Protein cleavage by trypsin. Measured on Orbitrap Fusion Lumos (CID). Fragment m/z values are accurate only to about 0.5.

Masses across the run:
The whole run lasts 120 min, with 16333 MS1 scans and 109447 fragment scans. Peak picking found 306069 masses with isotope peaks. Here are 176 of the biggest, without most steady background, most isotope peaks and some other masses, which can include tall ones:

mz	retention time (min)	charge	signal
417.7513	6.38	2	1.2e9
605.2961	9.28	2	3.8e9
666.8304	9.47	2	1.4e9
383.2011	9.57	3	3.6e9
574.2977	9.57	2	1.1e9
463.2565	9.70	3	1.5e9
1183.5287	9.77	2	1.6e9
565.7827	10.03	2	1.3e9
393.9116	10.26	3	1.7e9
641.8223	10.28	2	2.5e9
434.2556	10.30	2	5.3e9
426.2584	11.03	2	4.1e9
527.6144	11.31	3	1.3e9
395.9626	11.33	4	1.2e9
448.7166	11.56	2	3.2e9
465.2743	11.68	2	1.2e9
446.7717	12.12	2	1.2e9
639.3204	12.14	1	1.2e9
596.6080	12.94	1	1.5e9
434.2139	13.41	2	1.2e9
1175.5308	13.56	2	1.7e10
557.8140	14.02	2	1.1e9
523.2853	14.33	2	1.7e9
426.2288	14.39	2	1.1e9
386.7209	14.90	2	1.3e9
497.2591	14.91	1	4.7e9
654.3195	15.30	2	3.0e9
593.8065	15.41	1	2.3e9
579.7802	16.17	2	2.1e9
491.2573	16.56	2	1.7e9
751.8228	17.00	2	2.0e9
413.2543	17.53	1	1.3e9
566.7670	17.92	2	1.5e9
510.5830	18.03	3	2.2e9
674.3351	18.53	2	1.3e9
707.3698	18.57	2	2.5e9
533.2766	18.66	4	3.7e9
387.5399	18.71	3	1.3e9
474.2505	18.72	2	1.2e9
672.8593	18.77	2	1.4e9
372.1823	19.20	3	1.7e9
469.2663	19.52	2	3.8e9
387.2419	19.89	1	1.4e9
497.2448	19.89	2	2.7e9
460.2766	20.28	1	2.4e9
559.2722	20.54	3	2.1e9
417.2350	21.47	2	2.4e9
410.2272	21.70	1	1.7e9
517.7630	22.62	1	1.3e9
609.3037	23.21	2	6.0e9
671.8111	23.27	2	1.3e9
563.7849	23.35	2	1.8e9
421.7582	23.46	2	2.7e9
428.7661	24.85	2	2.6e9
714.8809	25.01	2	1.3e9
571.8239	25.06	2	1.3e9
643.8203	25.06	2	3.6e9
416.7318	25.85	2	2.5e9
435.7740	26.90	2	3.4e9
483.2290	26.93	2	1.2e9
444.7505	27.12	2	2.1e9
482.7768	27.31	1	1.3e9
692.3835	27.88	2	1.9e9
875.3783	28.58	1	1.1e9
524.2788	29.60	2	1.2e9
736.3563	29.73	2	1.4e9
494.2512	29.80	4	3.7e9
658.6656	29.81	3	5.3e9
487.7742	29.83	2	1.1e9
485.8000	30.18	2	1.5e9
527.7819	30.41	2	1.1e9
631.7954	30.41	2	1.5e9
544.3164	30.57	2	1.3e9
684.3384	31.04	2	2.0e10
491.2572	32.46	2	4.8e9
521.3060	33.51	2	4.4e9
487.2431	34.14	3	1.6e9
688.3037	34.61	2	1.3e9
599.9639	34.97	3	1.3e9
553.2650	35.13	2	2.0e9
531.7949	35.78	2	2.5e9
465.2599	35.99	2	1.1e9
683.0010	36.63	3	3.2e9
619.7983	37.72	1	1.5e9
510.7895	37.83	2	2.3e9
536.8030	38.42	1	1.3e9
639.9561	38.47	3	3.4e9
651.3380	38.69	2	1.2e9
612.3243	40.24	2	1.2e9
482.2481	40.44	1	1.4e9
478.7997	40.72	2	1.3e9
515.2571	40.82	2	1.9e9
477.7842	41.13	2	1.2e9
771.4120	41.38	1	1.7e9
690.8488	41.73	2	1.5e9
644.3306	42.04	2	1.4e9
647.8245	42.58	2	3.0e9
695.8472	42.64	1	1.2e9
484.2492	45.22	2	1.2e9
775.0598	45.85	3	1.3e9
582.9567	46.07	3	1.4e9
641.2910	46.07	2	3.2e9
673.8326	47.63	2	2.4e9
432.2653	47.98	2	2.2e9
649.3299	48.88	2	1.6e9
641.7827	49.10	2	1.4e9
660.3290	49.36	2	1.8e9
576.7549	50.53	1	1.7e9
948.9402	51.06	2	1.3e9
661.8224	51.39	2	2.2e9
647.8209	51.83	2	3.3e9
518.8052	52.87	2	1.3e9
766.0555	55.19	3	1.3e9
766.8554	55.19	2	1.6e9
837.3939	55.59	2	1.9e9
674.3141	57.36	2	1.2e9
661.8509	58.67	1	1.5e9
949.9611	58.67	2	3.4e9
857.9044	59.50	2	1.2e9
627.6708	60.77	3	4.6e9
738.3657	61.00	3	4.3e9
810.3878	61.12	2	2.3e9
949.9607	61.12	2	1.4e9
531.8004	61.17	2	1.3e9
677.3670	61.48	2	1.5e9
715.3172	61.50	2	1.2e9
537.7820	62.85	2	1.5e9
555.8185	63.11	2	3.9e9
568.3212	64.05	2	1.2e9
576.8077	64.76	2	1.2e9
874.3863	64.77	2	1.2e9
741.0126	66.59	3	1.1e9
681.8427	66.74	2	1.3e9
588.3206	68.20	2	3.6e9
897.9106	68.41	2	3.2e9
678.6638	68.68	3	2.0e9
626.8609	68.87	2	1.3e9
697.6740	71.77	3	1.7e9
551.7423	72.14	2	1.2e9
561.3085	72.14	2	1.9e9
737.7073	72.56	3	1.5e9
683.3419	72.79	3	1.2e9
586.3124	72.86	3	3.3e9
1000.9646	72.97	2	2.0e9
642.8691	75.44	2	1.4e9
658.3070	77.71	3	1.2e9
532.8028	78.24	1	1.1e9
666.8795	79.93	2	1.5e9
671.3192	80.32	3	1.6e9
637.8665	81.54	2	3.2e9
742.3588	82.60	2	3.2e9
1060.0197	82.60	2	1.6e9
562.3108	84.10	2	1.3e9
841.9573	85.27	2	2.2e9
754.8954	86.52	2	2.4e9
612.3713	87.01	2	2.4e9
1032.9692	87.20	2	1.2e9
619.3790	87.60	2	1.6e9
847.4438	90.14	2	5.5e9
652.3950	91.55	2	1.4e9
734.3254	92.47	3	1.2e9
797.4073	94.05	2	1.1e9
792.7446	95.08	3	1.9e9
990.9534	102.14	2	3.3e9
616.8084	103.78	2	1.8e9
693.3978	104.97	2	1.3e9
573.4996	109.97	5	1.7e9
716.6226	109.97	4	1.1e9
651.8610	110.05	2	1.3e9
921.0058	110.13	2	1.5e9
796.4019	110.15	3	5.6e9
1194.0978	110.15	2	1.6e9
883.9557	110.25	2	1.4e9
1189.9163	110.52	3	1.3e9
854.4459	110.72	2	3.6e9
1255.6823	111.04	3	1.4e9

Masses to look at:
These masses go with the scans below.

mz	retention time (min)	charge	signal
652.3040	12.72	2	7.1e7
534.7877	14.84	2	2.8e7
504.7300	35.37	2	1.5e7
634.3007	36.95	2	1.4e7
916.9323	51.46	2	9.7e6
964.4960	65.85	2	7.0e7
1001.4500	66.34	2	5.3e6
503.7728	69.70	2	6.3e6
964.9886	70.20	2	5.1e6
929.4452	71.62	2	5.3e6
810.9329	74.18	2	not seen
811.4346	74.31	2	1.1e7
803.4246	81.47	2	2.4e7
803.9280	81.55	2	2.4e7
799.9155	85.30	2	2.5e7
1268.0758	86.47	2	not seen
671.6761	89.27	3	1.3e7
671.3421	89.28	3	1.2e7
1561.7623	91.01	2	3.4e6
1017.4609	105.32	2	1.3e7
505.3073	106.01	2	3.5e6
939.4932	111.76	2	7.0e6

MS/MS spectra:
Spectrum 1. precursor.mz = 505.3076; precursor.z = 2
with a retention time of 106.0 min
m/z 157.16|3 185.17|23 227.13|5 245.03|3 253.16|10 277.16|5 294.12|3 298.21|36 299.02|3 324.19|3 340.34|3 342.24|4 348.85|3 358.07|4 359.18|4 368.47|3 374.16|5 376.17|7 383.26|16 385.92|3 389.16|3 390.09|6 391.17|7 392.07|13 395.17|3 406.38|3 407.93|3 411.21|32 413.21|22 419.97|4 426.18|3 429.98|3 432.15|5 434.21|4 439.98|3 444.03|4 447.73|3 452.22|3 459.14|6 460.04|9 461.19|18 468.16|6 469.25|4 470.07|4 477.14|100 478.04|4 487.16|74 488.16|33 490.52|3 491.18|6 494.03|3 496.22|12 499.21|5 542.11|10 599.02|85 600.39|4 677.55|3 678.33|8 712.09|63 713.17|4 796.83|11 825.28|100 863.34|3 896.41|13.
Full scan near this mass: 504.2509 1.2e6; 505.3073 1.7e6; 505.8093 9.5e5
Labelled peaks: y2 at 294.12; y3 at 395.17; y4 at 542.11; y5 at 599.02; y6 at 712.09; y7 at 825.28; y7++ at 413.21; y8 at 896.41; b2 at 185.17; b3 at 298.21; b4 at 411.21; b5 at 468.16; b8 at 863.34; prec-H2O++ at 496.22; y6 M+1 at 713.17
Sequences that fit:
* IAILGFTFK (confidence 99%)

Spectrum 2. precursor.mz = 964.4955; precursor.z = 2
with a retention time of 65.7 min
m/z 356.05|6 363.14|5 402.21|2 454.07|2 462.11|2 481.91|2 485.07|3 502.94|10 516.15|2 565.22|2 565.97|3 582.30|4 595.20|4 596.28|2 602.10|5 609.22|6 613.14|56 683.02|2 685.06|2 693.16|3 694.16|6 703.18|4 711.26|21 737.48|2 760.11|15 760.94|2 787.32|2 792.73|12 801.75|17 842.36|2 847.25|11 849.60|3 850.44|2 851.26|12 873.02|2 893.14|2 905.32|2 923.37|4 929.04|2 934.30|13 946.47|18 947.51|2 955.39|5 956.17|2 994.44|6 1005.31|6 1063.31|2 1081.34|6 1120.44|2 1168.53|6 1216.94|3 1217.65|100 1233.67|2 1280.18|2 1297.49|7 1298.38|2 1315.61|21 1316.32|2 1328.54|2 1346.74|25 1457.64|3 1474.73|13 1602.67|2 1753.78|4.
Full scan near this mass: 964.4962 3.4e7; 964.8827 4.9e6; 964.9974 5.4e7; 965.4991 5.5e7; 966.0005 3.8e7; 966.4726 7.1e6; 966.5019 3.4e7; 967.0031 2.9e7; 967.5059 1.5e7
Labelled peaks: y4 at 402.21; y5 at 516.15; y6 at 613.14; y7 at 760.11; y8 at 847.25; y9 at 934.30; y10 at 1005.31; y10++ at 502.94; y11 at 1120.44; y12 at 1217.65; y12++ at 609.22; y13 at 1346.74; y14 at 1474.73; y15 at 1602.67; y15++ at 801.75; y16++ at 851.26; b4 at 454.07; b5 at 582.30; b6 at 711.26; b8 at 923.37; b9 at 994.44; b10 at 1081.34; b11 at 1168.53; b12 at 1315.61; b17 at 1753.78; y6-H2O at 595.20; y13-H2O at 1328.54; y14-NH3 at 1457.64; y15-H2O++ at 792.73; b5-NH3 at 565.22; b6-H2O at 693.16; b6-NH3 at 694.16; b8-H2O at 905.32; b10-H2O at 1063.31; b12-H2O at 1297.49; prec-H2O++ at 955.39; y7 M+1 at 760.94
Sequences that fit:
* LLVQQEPDASSFPNGGIR (confidence 99%)

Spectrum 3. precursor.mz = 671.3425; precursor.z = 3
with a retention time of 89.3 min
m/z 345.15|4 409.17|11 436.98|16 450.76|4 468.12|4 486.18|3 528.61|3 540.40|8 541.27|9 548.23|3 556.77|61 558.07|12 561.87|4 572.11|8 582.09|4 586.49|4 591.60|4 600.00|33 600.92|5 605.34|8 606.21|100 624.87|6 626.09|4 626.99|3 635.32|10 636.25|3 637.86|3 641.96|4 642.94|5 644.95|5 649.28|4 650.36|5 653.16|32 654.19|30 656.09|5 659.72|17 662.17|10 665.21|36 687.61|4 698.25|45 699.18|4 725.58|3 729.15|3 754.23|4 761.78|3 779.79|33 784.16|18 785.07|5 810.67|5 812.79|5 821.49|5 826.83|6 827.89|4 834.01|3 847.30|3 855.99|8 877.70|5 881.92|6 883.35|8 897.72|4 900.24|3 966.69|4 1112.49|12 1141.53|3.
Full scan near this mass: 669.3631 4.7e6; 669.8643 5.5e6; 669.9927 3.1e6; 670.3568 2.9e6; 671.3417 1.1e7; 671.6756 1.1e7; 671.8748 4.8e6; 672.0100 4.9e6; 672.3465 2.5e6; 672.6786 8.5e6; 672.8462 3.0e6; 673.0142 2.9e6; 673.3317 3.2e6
Labelled peaks: y3 at 345.15; y11++ at 606.21; y13++ at 698.25; y14++ at 779.79; y15+++ at 558.07; b11-H2O++ at 605.34; y10++ or b10++ at 556.77; y10 or b10 at 1112.49; prec-H2O+++ at 665.21
Sequences that fit:
* QPDIYAIVPDDFHGVTPK (confidence 85%)

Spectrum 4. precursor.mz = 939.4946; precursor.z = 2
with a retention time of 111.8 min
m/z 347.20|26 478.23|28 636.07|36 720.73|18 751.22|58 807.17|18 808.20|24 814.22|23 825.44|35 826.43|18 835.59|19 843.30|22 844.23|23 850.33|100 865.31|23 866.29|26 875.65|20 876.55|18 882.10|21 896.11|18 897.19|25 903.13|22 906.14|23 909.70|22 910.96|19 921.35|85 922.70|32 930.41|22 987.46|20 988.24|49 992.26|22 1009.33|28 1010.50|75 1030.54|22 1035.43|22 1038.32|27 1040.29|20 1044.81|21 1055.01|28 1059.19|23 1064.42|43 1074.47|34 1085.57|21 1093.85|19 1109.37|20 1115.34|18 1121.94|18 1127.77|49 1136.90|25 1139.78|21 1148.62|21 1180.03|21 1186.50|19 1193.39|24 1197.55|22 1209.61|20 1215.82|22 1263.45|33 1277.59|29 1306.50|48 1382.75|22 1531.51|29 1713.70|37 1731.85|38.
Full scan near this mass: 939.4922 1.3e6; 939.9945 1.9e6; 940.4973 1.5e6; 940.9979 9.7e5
Labelled peaks: y3 at 347.20; y4 at 478.23; y6 at 636.07; y7 at 751.22; y8 at 850.33; y10 at 1064.42; y11 at 1193.39; y12 at 1306.50; y15++ at 825.44; y16++ at 882.10; b7 at 814.22; b14 at 1531.51; b16 at 1731.85; b9-H2O at 1010.50; b10-H2O at 1109.37; b16-H2O at 1713.70; prec-H2O++ at 930.41
Sequences that fit:
* DLETIIETIVDSAMTVK (confidence 99%)

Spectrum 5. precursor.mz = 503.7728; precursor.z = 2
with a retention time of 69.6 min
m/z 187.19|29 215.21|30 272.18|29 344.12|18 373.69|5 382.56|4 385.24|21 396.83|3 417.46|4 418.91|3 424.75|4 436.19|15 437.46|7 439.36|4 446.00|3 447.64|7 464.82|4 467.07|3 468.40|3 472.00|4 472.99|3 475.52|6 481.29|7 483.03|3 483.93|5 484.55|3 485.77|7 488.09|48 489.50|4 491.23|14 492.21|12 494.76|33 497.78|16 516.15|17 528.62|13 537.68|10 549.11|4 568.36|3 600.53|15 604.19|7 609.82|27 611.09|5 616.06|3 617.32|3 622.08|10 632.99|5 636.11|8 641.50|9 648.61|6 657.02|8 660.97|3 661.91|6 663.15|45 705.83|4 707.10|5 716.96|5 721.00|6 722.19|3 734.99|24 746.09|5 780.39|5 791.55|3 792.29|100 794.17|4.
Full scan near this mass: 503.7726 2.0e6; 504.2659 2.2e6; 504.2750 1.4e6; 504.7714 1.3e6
Labelled peaks: y2 at 272.18; y3 at 385.24; y4 at 516.15; y5 at 663.15; y6 at 792.29; b2 at 215.21; b3 at 344.12; b4 at 491.23; b5 at 622.08; b5-H2O at 604.19; a2 at 187.19; prec-H2O++ at 494.76
Sequences that fit:
* TLEFMIPR (confidence 99%)

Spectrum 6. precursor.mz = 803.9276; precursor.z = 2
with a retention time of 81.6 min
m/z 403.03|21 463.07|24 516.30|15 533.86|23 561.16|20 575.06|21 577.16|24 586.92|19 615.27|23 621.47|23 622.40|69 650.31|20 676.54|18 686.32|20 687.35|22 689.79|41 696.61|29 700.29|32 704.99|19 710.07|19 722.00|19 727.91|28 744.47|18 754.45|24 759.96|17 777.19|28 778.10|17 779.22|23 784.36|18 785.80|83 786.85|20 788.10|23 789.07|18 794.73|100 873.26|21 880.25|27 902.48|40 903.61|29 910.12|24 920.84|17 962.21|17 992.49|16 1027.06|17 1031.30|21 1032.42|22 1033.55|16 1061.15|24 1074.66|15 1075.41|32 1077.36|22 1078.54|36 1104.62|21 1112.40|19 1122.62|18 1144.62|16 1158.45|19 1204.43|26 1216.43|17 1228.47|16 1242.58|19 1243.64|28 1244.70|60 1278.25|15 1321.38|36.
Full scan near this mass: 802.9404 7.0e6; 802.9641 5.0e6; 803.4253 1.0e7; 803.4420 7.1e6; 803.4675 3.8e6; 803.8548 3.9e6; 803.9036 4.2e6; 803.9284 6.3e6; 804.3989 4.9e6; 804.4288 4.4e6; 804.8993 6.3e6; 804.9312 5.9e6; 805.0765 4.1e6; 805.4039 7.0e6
Labelled peaks: y3 at 403.03; y4 at 516.30; y5 at 615.27; y6 at 744.47; y8 at 902.48; y10 at 1144.62; y12++ at 689.79; b6-H2O at 686.32; b6-NH3 at 687.35; prec-H2O++ at 794.73; y8 M+1 at 903.61
Sequences that fit:
* NIYALEGTEVLVER isolated at M+1 (confidence 95%)

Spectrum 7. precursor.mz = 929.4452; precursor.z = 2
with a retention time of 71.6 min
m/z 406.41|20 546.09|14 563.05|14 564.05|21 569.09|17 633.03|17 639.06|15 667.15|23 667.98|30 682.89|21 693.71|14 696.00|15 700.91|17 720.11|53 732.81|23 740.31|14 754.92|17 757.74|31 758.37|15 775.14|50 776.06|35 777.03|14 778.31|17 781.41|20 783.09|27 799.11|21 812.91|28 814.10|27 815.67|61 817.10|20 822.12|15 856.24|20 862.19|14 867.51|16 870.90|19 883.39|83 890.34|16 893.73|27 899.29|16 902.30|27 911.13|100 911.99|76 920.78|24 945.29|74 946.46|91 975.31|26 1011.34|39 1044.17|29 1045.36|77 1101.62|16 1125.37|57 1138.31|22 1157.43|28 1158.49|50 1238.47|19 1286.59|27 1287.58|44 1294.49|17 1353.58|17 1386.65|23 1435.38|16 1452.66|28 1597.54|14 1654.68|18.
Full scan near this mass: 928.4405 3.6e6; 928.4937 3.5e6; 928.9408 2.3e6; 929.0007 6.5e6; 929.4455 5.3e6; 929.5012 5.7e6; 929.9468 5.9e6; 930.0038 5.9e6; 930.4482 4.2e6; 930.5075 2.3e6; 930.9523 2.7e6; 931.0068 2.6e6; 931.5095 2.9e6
Labelled peaks: y6 at 633.03; y7 at 720.11; y8 at 883.39; y9 at 1011.34; y10 at 1125.37; y10++ at 563.05; y11 at 1238.47; y12 at 1353.58; y14 at 1597.54; b8 at 975.31; b9 at 1138.31; b12 at 1452.66; b14 at 1654.68; b12-NH3 at 1435.38
Sequences that fit:
* FIDEDLNQYSNLTTGK (confidence 99%)

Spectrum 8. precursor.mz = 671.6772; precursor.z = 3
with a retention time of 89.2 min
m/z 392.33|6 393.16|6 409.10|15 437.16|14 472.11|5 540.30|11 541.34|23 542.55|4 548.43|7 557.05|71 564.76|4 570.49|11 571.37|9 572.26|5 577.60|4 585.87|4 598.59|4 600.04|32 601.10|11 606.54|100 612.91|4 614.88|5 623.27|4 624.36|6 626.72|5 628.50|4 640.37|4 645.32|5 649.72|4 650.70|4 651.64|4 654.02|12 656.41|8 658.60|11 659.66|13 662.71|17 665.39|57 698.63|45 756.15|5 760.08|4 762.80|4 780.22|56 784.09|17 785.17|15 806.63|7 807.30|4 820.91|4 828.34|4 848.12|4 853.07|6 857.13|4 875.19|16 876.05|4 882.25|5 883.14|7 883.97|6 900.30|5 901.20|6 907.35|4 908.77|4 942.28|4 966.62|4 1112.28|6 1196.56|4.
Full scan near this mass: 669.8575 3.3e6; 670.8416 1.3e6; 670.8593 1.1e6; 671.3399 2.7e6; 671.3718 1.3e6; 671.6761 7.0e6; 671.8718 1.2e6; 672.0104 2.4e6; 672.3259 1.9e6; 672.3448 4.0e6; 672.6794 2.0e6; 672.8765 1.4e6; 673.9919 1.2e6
Labelled peaks: y11++ at 606.54; y12++ at 662.71; y13++ at 698.63; y14++ at 780.22; y12-H2O++ at 654.02; b4-NH3 at 437.16; y10++ or b10++ at 557.05; prec-H2O+++ at 665.39
Sequences that fit:
* QPDIYAIVPDDFHGVTPK isolated at M+1 (confidence 98%)

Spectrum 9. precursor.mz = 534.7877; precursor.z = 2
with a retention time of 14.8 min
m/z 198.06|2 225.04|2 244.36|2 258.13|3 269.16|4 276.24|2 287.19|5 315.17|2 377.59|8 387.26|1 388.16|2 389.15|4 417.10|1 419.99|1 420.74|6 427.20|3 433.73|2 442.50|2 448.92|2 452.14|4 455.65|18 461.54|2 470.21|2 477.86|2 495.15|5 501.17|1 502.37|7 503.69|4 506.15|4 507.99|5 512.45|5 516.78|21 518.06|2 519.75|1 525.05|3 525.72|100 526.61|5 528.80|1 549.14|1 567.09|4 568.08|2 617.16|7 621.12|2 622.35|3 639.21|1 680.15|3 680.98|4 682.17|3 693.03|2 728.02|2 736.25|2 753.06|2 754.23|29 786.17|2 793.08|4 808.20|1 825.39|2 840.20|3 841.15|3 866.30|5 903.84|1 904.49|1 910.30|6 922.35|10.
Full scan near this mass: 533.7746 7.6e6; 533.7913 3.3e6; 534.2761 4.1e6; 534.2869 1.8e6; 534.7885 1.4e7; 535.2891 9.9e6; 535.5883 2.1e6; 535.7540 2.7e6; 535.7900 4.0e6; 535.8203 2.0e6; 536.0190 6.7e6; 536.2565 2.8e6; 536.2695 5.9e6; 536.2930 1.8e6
Labelled peaks: y3 at 389.15; y5 at 617.16; y6 at 754.23; y6++ at 377.59; y7++ at 427.20; y8 at 910.30; y8++ at 455.65; y9++ at 506.15; b5 at 452.14; b6 at 567.09; b7 at 680.15; b9 at 922.35; prec-H2O++ at 525.72; b6 M+1 at 568.08
Sequences that fit:
* GTGVHDLLEK (confidence 99%)

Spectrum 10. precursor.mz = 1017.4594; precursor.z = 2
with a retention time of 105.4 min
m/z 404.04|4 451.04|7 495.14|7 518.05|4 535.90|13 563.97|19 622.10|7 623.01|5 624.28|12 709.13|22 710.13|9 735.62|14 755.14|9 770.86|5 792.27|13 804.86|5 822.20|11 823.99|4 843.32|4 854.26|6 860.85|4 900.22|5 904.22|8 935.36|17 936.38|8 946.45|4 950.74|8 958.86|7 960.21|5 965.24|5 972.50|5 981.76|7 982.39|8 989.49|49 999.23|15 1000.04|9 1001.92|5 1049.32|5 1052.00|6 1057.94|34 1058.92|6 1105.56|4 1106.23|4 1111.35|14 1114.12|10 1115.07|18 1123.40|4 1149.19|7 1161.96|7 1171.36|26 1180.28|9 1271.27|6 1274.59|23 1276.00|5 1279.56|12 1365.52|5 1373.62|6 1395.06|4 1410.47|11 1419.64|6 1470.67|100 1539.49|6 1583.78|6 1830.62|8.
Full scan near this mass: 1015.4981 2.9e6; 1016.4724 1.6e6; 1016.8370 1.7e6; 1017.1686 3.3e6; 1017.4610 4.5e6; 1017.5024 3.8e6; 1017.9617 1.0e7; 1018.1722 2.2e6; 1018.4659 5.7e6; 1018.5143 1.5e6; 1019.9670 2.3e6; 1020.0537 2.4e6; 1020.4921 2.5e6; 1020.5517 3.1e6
Labelled peaks: y4 at 495.14; y5 at 624.28; y6 at 755.14; y7 at 854.26; y8 at 982.39; y9 at 1111.35; y10 at 1274.59; y11 at 1373.62; y12 at 1470.67; y12++ at 735.62; y13 at 1583.78; y13++ at 792.27; b4 at 451.04; b5 at 563.97; b10 at 1180.28; b11 at 1279.56; b12 at 1410.47; b13 at 1539.49; b15 at 1830.62; y8-NH3 at 965.24
Sequences that fit:
* DGYDLPVYEQVMEQYGK (confidence 99%)

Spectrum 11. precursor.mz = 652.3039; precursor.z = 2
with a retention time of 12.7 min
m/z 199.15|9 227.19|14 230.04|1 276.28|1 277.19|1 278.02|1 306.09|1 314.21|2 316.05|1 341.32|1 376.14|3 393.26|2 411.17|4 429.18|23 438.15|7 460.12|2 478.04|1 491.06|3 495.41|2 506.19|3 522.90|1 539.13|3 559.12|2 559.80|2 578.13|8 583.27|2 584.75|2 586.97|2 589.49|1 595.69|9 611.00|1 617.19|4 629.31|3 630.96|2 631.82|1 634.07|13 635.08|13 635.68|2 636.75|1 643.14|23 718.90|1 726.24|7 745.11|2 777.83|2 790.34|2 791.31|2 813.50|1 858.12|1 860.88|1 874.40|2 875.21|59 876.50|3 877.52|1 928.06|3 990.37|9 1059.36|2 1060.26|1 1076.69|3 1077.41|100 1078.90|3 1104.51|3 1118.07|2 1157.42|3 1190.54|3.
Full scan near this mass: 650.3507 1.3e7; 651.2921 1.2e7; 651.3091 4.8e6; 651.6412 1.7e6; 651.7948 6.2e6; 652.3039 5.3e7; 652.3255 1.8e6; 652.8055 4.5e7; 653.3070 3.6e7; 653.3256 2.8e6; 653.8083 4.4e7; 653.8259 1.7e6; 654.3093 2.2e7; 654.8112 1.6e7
Labelled peaks: y3 at 376.14; y4 at 491.06; y5 at 578.13; y8 at 875.21; y8++ at 438.15; y9 at 990.37; y10 at 1077.41; y10++ at 539.13; y11 at 1190.54; y11++ at 595.69; b2 at 227.19; b3 at 314.21; b4 at 429.18; b7 at 726.24; b11 at 1157.42; y10-H2O at 1059.36; b4-H2O at 411.17; a2 at 199.15; prec-H2O++ at 643.14
Sequences that fit:
* ILSDPEASDNDK (confidence 99%)

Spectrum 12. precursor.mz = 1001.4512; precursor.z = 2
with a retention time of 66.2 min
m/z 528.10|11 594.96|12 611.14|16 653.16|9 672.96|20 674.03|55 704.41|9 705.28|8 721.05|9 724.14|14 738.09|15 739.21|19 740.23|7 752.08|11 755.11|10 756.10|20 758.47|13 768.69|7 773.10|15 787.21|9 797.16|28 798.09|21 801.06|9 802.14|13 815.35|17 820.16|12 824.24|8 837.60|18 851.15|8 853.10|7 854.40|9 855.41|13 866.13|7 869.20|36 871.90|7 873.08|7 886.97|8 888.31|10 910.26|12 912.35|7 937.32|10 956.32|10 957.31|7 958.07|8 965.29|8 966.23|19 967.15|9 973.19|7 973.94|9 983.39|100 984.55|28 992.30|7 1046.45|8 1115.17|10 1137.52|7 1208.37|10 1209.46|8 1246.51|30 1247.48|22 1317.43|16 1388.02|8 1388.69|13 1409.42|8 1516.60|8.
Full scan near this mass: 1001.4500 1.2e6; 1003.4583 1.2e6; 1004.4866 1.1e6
Labelled peaks: y4 at 594.96; y9 at 1246.51; y10 at 1317.43; y11 at 1388.69; y13 at 1516.60; y18++ at 937.32; b10 at 756.10; y6-NH3 at 854.40; y7-NH3 at 983.39; b10-NH3 at 739.21; b11-H2O at 869.20; prec-H2O++ at 992.30; y7-NH3 M+1 at 984.55; y9 M+1 at 1247.48
Sequences that fit:
* QAASGAGAAAMDELYEQYR (confidence 99%)

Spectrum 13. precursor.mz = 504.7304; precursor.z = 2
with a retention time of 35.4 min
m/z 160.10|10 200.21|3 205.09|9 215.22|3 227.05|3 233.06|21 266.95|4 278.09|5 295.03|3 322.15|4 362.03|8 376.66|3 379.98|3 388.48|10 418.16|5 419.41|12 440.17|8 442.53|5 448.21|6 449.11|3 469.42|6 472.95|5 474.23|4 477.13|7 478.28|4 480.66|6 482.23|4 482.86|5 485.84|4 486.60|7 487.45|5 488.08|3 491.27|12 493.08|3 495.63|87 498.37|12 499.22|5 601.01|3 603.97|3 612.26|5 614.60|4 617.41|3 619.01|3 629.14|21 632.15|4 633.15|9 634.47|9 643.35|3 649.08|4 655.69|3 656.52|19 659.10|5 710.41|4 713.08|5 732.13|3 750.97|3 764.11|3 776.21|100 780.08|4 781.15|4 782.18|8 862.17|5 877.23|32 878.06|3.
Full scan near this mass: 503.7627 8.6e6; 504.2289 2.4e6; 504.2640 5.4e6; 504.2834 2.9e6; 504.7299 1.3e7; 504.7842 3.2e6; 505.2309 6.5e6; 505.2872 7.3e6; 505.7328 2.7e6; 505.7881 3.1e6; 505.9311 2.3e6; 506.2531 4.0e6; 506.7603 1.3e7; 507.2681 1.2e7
Labelled peaks: y2 at 278.09; y5 at 629.14; y6 at 776.21; y6++ at 388.48; y7 at 877.23; b2 at 233.06; b3 at 379.98; b7 at 862.17; b3-H2O at 362.03; b6-H2O at 713.08; a2 at 205.09; prec-H2O++ at 495.63; y7 M+1 at 878.06
Sequences that fit:
* MTFSTYMK (confidence 95%)

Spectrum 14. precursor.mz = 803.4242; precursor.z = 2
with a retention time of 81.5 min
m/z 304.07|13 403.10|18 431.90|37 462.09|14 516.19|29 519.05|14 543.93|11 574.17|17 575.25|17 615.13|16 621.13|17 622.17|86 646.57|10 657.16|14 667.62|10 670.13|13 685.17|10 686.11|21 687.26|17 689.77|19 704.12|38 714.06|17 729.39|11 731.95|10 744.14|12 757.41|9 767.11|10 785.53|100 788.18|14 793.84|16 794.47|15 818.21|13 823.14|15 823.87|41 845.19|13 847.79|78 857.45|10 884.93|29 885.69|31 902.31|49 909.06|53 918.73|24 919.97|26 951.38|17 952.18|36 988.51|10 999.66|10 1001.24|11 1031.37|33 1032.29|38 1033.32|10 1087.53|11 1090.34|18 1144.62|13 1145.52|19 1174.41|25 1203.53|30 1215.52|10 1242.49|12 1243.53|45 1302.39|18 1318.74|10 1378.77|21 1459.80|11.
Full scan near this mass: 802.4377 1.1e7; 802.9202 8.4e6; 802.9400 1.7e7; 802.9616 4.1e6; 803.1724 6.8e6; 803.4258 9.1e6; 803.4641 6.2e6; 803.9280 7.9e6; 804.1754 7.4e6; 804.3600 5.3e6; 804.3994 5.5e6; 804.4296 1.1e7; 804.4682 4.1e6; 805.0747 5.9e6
Labelled peaks: y2 at 304.07; y3 at 403.10; y4 at 516.19; y5 at 615.13; y8 at 902.31; y9 at 1031.37; y10 at 1144.62; y11 at 1215.52; y12++ at 689.77; b4 at 462.09; b6 at 704.12; b10 at 1090.34; b11 at 1203.53; b7-NH3 or y6 at 744.14; b8-NH3 or y7 at 845.19; prec-H2O++ at 794.47
Sequences that fit:
* NIYALEGTEVLVER (confidence 99%)

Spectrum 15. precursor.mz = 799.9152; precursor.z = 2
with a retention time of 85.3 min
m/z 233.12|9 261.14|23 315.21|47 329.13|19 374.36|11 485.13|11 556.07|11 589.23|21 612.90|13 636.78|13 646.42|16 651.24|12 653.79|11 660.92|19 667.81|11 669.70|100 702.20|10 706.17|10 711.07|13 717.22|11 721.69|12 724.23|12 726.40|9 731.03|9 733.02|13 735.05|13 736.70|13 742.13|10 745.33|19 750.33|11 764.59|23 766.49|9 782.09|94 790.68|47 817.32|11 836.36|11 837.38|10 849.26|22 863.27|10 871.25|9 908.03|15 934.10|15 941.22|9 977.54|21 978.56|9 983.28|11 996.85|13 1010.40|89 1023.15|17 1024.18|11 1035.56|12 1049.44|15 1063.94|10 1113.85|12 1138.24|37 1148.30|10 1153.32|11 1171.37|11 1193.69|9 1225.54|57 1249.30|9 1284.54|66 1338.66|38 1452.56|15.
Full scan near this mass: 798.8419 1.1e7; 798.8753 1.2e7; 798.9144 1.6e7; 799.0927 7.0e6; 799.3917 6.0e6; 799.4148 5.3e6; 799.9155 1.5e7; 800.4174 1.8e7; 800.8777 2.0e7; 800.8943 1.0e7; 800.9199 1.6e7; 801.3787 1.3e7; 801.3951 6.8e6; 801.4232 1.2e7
Labelled peaks: y3 at 315.21; y5 at 485.13; y6 at 556.07; y8 at 782.09; y9 at 1010.40; y10 at 1138.24; y11 at 1225.54; y12 at 1338.66; y12++ at 669.70; y13++ at 726.40; b2 at 261.14; b3 at 374.36; b5 at 589.23; b6 at 817.32; b10 at 1171.37; b11 at 1284.54; b13 at 1452.56; b10-H2O at 1153.32; a2 at 233.12; prec-H2O++ at 790.68
Sequences that fit:
* FILSQC(nem)PEAGLPAK (confidence 99%)

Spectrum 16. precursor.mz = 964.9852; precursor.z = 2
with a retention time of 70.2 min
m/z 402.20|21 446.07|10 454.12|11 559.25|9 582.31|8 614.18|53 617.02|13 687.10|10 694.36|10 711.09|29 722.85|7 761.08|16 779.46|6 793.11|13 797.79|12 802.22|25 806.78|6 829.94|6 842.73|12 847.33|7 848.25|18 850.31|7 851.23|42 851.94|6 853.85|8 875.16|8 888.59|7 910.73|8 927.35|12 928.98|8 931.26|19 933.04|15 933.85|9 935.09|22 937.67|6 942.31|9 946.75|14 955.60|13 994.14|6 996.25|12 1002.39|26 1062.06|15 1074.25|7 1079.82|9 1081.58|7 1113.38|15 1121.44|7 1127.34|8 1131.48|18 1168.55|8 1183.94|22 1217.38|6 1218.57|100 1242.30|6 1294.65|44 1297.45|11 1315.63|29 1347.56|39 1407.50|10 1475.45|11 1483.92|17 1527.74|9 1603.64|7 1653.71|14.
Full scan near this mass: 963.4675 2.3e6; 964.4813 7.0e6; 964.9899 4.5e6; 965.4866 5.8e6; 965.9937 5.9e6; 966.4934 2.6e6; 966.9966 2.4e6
Against scan 2, this peptide measures about 0.98 Da heavier. Shared peaks include scan 2's b5, b6, b9, b10, b11, b12, y4 and y15++.
Labelled peaks: y4 at 402.20; y6 at 614.18; y7 at 761.08; y8 at 848.25; y9 at 935.09; y11 at 1121.44; y12 at 1218.57; y13 at 1347.56; y14 at 1475.45; y15 at 1603.64; y15++ at 802.22; y16++ at 851.94; b4 at 454.12; b5 at 582.31; b6 at 711.09; b9 at 994.14; b10 at 1081.58; b11 at 1168.55; b12 at 1315.63; b14 at 1527.74; b6-NH3 at 694.36; b12-H2O at 1297.45
Sequences that fit:
* LLVQQEPDASSFPN(deam)GGIR (confidence 98%)

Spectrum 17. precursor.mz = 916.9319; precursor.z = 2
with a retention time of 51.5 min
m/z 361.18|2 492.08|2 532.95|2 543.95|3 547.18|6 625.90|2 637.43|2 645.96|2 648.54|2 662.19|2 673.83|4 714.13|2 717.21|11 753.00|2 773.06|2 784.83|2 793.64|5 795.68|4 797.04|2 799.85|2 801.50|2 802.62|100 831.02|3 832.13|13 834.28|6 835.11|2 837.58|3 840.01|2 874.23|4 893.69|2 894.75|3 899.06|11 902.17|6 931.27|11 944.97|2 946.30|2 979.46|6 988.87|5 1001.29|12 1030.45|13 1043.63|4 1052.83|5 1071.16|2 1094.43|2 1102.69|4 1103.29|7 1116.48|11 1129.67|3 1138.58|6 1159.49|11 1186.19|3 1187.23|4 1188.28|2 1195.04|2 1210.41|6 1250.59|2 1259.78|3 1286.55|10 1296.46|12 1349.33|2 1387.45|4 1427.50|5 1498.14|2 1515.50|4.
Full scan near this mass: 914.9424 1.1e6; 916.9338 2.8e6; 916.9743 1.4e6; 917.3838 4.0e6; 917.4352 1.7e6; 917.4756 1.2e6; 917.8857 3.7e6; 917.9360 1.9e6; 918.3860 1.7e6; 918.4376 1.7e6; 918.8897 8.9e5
Labelled peaks: y5 at 547.18; y7 at 717.21; y8 at 832.13; y9 at 931.27; y10 at 1030.45; y11 at 1159.49; y12 at 1296.46; y13 at 1427.50; y14++ at 795.68; b8 at 902.17; b9 at 1001.29; b10 at 1116.48; b11 at 1187.23; b12 at 1286.55; b13 at 1387.45; b14 at 1515.50; a8 at 874.23; b11 M+1 at 1188.28
Sequences that fit:
* GNAYMHEVVDAVTQGNK (confidence 99%)

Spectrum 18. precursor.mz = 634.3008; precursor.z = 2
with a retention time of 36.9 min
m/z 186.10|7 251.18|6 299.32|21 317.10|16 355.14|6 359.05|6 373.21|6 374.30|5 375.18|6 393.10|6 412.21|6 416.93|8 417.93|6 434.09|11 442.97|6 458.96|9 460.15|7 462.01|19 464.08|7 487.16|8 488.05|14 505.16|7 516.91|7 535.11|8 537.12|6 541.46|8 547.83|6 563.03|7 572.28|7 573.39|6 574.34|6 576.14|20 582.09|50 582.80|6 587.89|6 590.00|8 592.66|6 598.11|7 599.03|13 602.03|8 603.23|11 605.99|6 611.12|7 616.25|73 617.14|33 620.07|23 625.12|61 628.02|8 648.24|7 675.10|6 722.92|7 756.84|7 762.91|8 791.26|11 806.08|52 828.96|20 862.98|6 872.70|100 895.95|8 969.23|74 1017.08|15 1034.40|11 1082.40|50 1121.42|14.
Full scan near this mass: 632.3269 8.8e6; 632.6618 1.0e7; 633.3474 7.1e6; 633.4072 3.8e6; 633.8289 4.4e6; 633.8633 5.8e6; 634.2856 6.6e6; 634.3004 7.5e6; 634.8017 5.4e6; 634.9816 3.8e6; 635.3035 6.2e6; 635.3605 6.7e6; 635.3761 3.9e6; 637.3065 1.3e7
Labelled peaks: y5 at 505.16; y6 at 620.07; y7 at 806.08; y8 at 969.23; y9 at 1082.40; b2 at 186.10; b3 at 299.32; b4 at 462.01; b5 at 648.24; b9 at 1034.40; b10 at 1121.42; y5-H2O at 487.16; y5-NH3 at 488.05; y6-H2O at 602.03; y6-NH3 at 603.23; a4 at 434.09; prec-H2O++ at 625.12
Sequences that fit:
* GQLYWDDGVSK (confidence 99%)

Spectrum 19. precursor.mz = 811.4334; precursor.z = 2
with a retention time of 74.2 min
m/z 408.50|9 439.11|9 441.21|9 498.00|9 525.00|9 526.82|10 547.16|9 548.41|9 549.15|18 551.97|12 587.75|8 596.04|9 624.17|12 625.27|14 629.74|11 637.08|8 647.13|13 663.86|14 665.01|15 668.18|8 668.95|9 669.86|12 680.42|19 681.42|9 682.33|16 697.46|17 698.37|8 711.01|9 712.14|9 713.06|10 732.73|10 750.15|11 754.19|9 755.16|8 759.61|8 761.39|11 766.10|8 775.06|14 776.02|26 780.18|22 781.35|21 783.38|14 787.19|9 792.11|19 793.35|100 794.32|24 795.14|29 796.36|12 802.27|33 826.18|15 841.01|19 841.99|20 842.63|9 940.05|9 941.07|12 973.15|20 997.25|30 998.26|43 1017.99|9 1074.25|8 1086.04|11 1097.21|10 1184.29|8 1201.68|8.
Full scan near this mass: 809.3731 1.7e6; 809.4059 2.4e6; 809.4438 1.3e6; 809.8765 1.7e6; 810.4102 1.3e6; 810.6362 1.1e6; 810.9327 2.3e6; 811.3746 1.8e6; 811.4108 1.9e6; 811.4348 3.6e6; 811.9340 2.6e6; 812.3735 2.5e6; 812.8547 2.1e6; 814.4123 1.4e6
Labelled peaks: y4 at 551.97; y6 at 754.19; y7 at 841.01; y8 at 940.05; y9 at 997.25; b6 at 525.00; b7 at 624.17; b9 at 780.18
Sequences that fit:
* LLVAGAVGVSSDTFER isolated at M+1 (confidence 55%)

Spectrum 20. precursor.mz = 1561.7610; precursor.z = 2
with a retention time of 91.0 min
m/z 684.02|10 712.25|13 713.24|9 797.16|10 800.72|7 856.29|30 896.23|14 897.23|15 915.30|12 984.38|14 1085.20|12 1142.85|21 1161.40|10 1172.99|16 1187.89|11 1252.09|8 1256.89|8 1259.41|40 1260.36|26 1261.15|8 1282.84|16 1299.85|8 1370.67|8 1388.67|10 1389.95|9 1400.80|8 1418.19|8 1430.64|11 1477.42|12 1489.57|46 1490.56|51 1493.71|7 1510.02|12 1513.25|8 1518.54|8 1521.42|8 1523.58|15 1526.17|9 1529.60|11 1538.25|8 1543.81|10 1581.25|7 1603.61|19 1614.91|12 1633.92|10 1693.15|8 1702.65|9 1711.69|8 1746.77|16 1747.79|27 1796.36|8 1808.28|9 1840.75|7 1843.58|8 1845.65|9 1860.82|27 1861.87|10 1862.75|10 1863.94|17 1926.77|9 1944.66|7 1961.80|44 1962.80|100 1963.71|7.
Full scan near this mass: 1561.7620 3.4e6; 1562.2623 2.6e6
Labelled peaks: y7 at 712.25; y9 at 856.29; y10 at 984.38; y13 at 1259.41; y14 at 1388.67; y15 at 1489.57; y18 at 1746.77; y19 at 1860.82; y20 at 1961.80; y14-H2O at 1370.67; y20-NH3 at 1944.66; b7-H2O at 797.16; b8-H2O at 896.23; b8-NH3 at 897.23; b17-NH3 at 1845.65; y13 M+1 at 1260.36; y15 M+1 at 1490.56; y19 M+1 at 1861.87
Sequences that fit:
* ELTENDLVFVTNGSITESSTQGSPTQAAPK isolated at M+1 (confidence 80%)
* ELTENDLVFVTN(deam)GSITESSTQGSPTQAAPK (confidence 10%)

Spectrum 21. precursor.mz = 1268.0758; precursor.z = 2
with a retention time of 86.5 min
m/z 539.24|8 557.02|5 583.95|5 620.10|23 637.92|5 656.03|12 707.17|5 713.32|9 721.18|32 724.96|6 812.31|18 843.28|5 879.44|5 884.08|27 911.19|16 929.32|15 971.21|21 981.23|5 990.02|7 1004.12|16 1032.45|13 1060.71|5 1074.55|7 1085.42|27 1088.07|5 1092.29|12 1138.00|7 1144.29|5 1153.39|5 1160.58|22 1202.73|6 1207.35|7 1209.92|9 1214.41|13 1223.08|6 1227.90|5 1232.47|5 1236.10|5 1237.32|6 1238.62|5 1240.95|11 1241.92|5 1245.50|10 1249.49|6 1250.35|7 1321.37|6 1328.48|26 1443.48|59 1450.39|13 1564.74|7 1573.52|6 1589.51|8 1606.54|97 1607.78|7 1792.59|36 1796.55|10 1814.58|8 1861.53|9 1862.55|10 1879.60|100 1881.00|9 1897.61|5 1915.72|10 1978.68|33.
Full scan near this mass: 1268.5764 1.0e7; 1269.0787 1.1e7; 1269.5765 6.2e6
Labelled peaks: y5 at 620.10; y6 at 721.18; y7 at 884.08; y8 at 971.21; y9 at 1085.42; y10 at 1214.41; y11 at 1328.48; y12 at 1443.48; y13 at 1606.54; y14 at 1792.59; y15 at 1879.60; y16 at 1978.68; y16++ at 990.02; y19++ at 1153.39; b5 at 557.02; b8 at 929.32; b9 at 1092.29; b10 at 1207.35; b11 at 1321.37; b12 at 1450.39; b15 at 1814.58; b16 at 1915.72; y12-H2O++ at 713.32; y13-NH3 at 1589.51; y15-H2O at 1861.53; b5-H2O at 539.24; b8-H2O at 911.19; b15-H2O at 1796.55; b16-H2O at 1897.61
Sequences that fit:
* TEVQVVSWYDNENSYTSQMVR (confidence 99%)

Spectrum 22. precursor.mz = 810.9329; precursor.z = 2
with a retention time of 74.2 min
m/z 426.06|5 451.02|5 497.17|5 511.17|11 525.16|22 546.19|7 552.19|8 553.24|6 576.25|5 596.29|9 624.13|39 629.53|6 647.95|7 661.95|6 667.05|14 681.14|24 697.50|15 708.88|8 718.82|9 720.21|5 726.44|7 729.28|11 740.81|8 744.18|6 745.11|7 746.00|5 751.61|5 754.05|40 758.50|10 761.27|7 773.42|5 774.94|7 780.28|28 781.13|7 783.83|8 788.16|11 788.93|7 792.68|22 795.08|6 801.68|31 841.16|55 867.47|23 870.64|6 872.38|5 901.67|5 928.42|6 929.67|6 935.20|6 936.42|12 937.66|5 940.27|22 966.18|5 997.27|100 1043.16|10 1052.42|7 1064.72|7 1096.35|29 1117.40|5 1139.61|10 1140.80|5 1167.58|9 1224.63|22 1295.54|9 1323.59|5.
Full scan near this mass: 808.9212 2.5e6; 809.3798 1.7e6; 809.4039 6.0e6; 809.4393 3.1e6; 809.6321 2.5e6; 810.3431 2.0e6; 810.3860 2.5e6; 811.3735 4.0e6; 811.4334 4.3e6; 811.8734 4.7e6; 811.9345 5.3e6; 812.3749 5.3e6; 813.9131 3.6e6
Labelled peaks: y3 at 451.02; y4 at 552.19; y5 at 667.05; y6 at 754.05; y7 at 841.16; y8 at 940.27; y9 at 997.27; y10 at 1096.35; y11 at 1167.58; y12 at 1224.63; y13 at 1295.54; b6 at 525.16; b7 at 624.13; b8 at 681.14; b9 at 780.28; b10 at 867.47; b11-H2O at 936.42; a5 at 426.06; a6 at 497.17; a7 at 596.29; prec-H2O++ at 801.68; b9 M+1 at 781.13
Sequences that fit:
* LLVAGAVGVSSDTFER (confidence 99%)

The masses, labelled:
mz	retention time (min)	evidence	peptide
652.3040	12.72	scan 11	ILSDPEASDNDK
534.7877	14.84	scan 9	GTGVHDLLEK
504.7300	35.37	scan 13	MTFSTYMK
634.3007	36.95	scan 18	GQLYWDDGVSK
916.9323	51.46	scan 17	GNAYMHEVVDAVTQGNK
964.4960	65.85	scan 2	LLVQQEPDASSFPNGGIR
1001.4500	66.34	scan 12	QAASGAGAAAMDELYEQYR
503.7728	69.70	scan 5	TLEFMIPR
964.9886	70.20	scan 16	LLVQQEPDASSFPN(deam)GGIR
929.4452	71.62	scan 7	FIDEDLNQYSNLTTGK
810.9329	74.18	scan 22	LLVAGAVGVSSDTFER
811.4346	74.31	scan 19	LLVAGAVGVSSDTFER isolated at M+1 (uncertain)
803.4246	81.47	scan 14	NIYALEGTEVLVER
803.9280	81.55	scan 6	NIYALEGTEVLVER isolated at M+1
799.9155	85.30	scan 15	FILSQC(nem)PEAGLPAK
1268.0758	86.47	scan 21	TEVQVVSWYDNENSYTSQMVR
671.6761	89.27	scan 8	QPDIYAIVPDDFHGVTPK isolated at M+1
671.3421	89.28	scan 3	QPDIYAIVPDDFHGVTPK
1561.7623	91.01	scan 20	ELTENDLVFVTNGSITESSTQGSPTQAAPK isolated at M+1 (uncertain)
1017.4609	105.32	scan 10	DGYDLPVYEQVMEQYGK
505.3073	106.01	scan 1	IAILGFTFK
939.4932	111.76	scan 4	DLETIIETIVDSAMTVK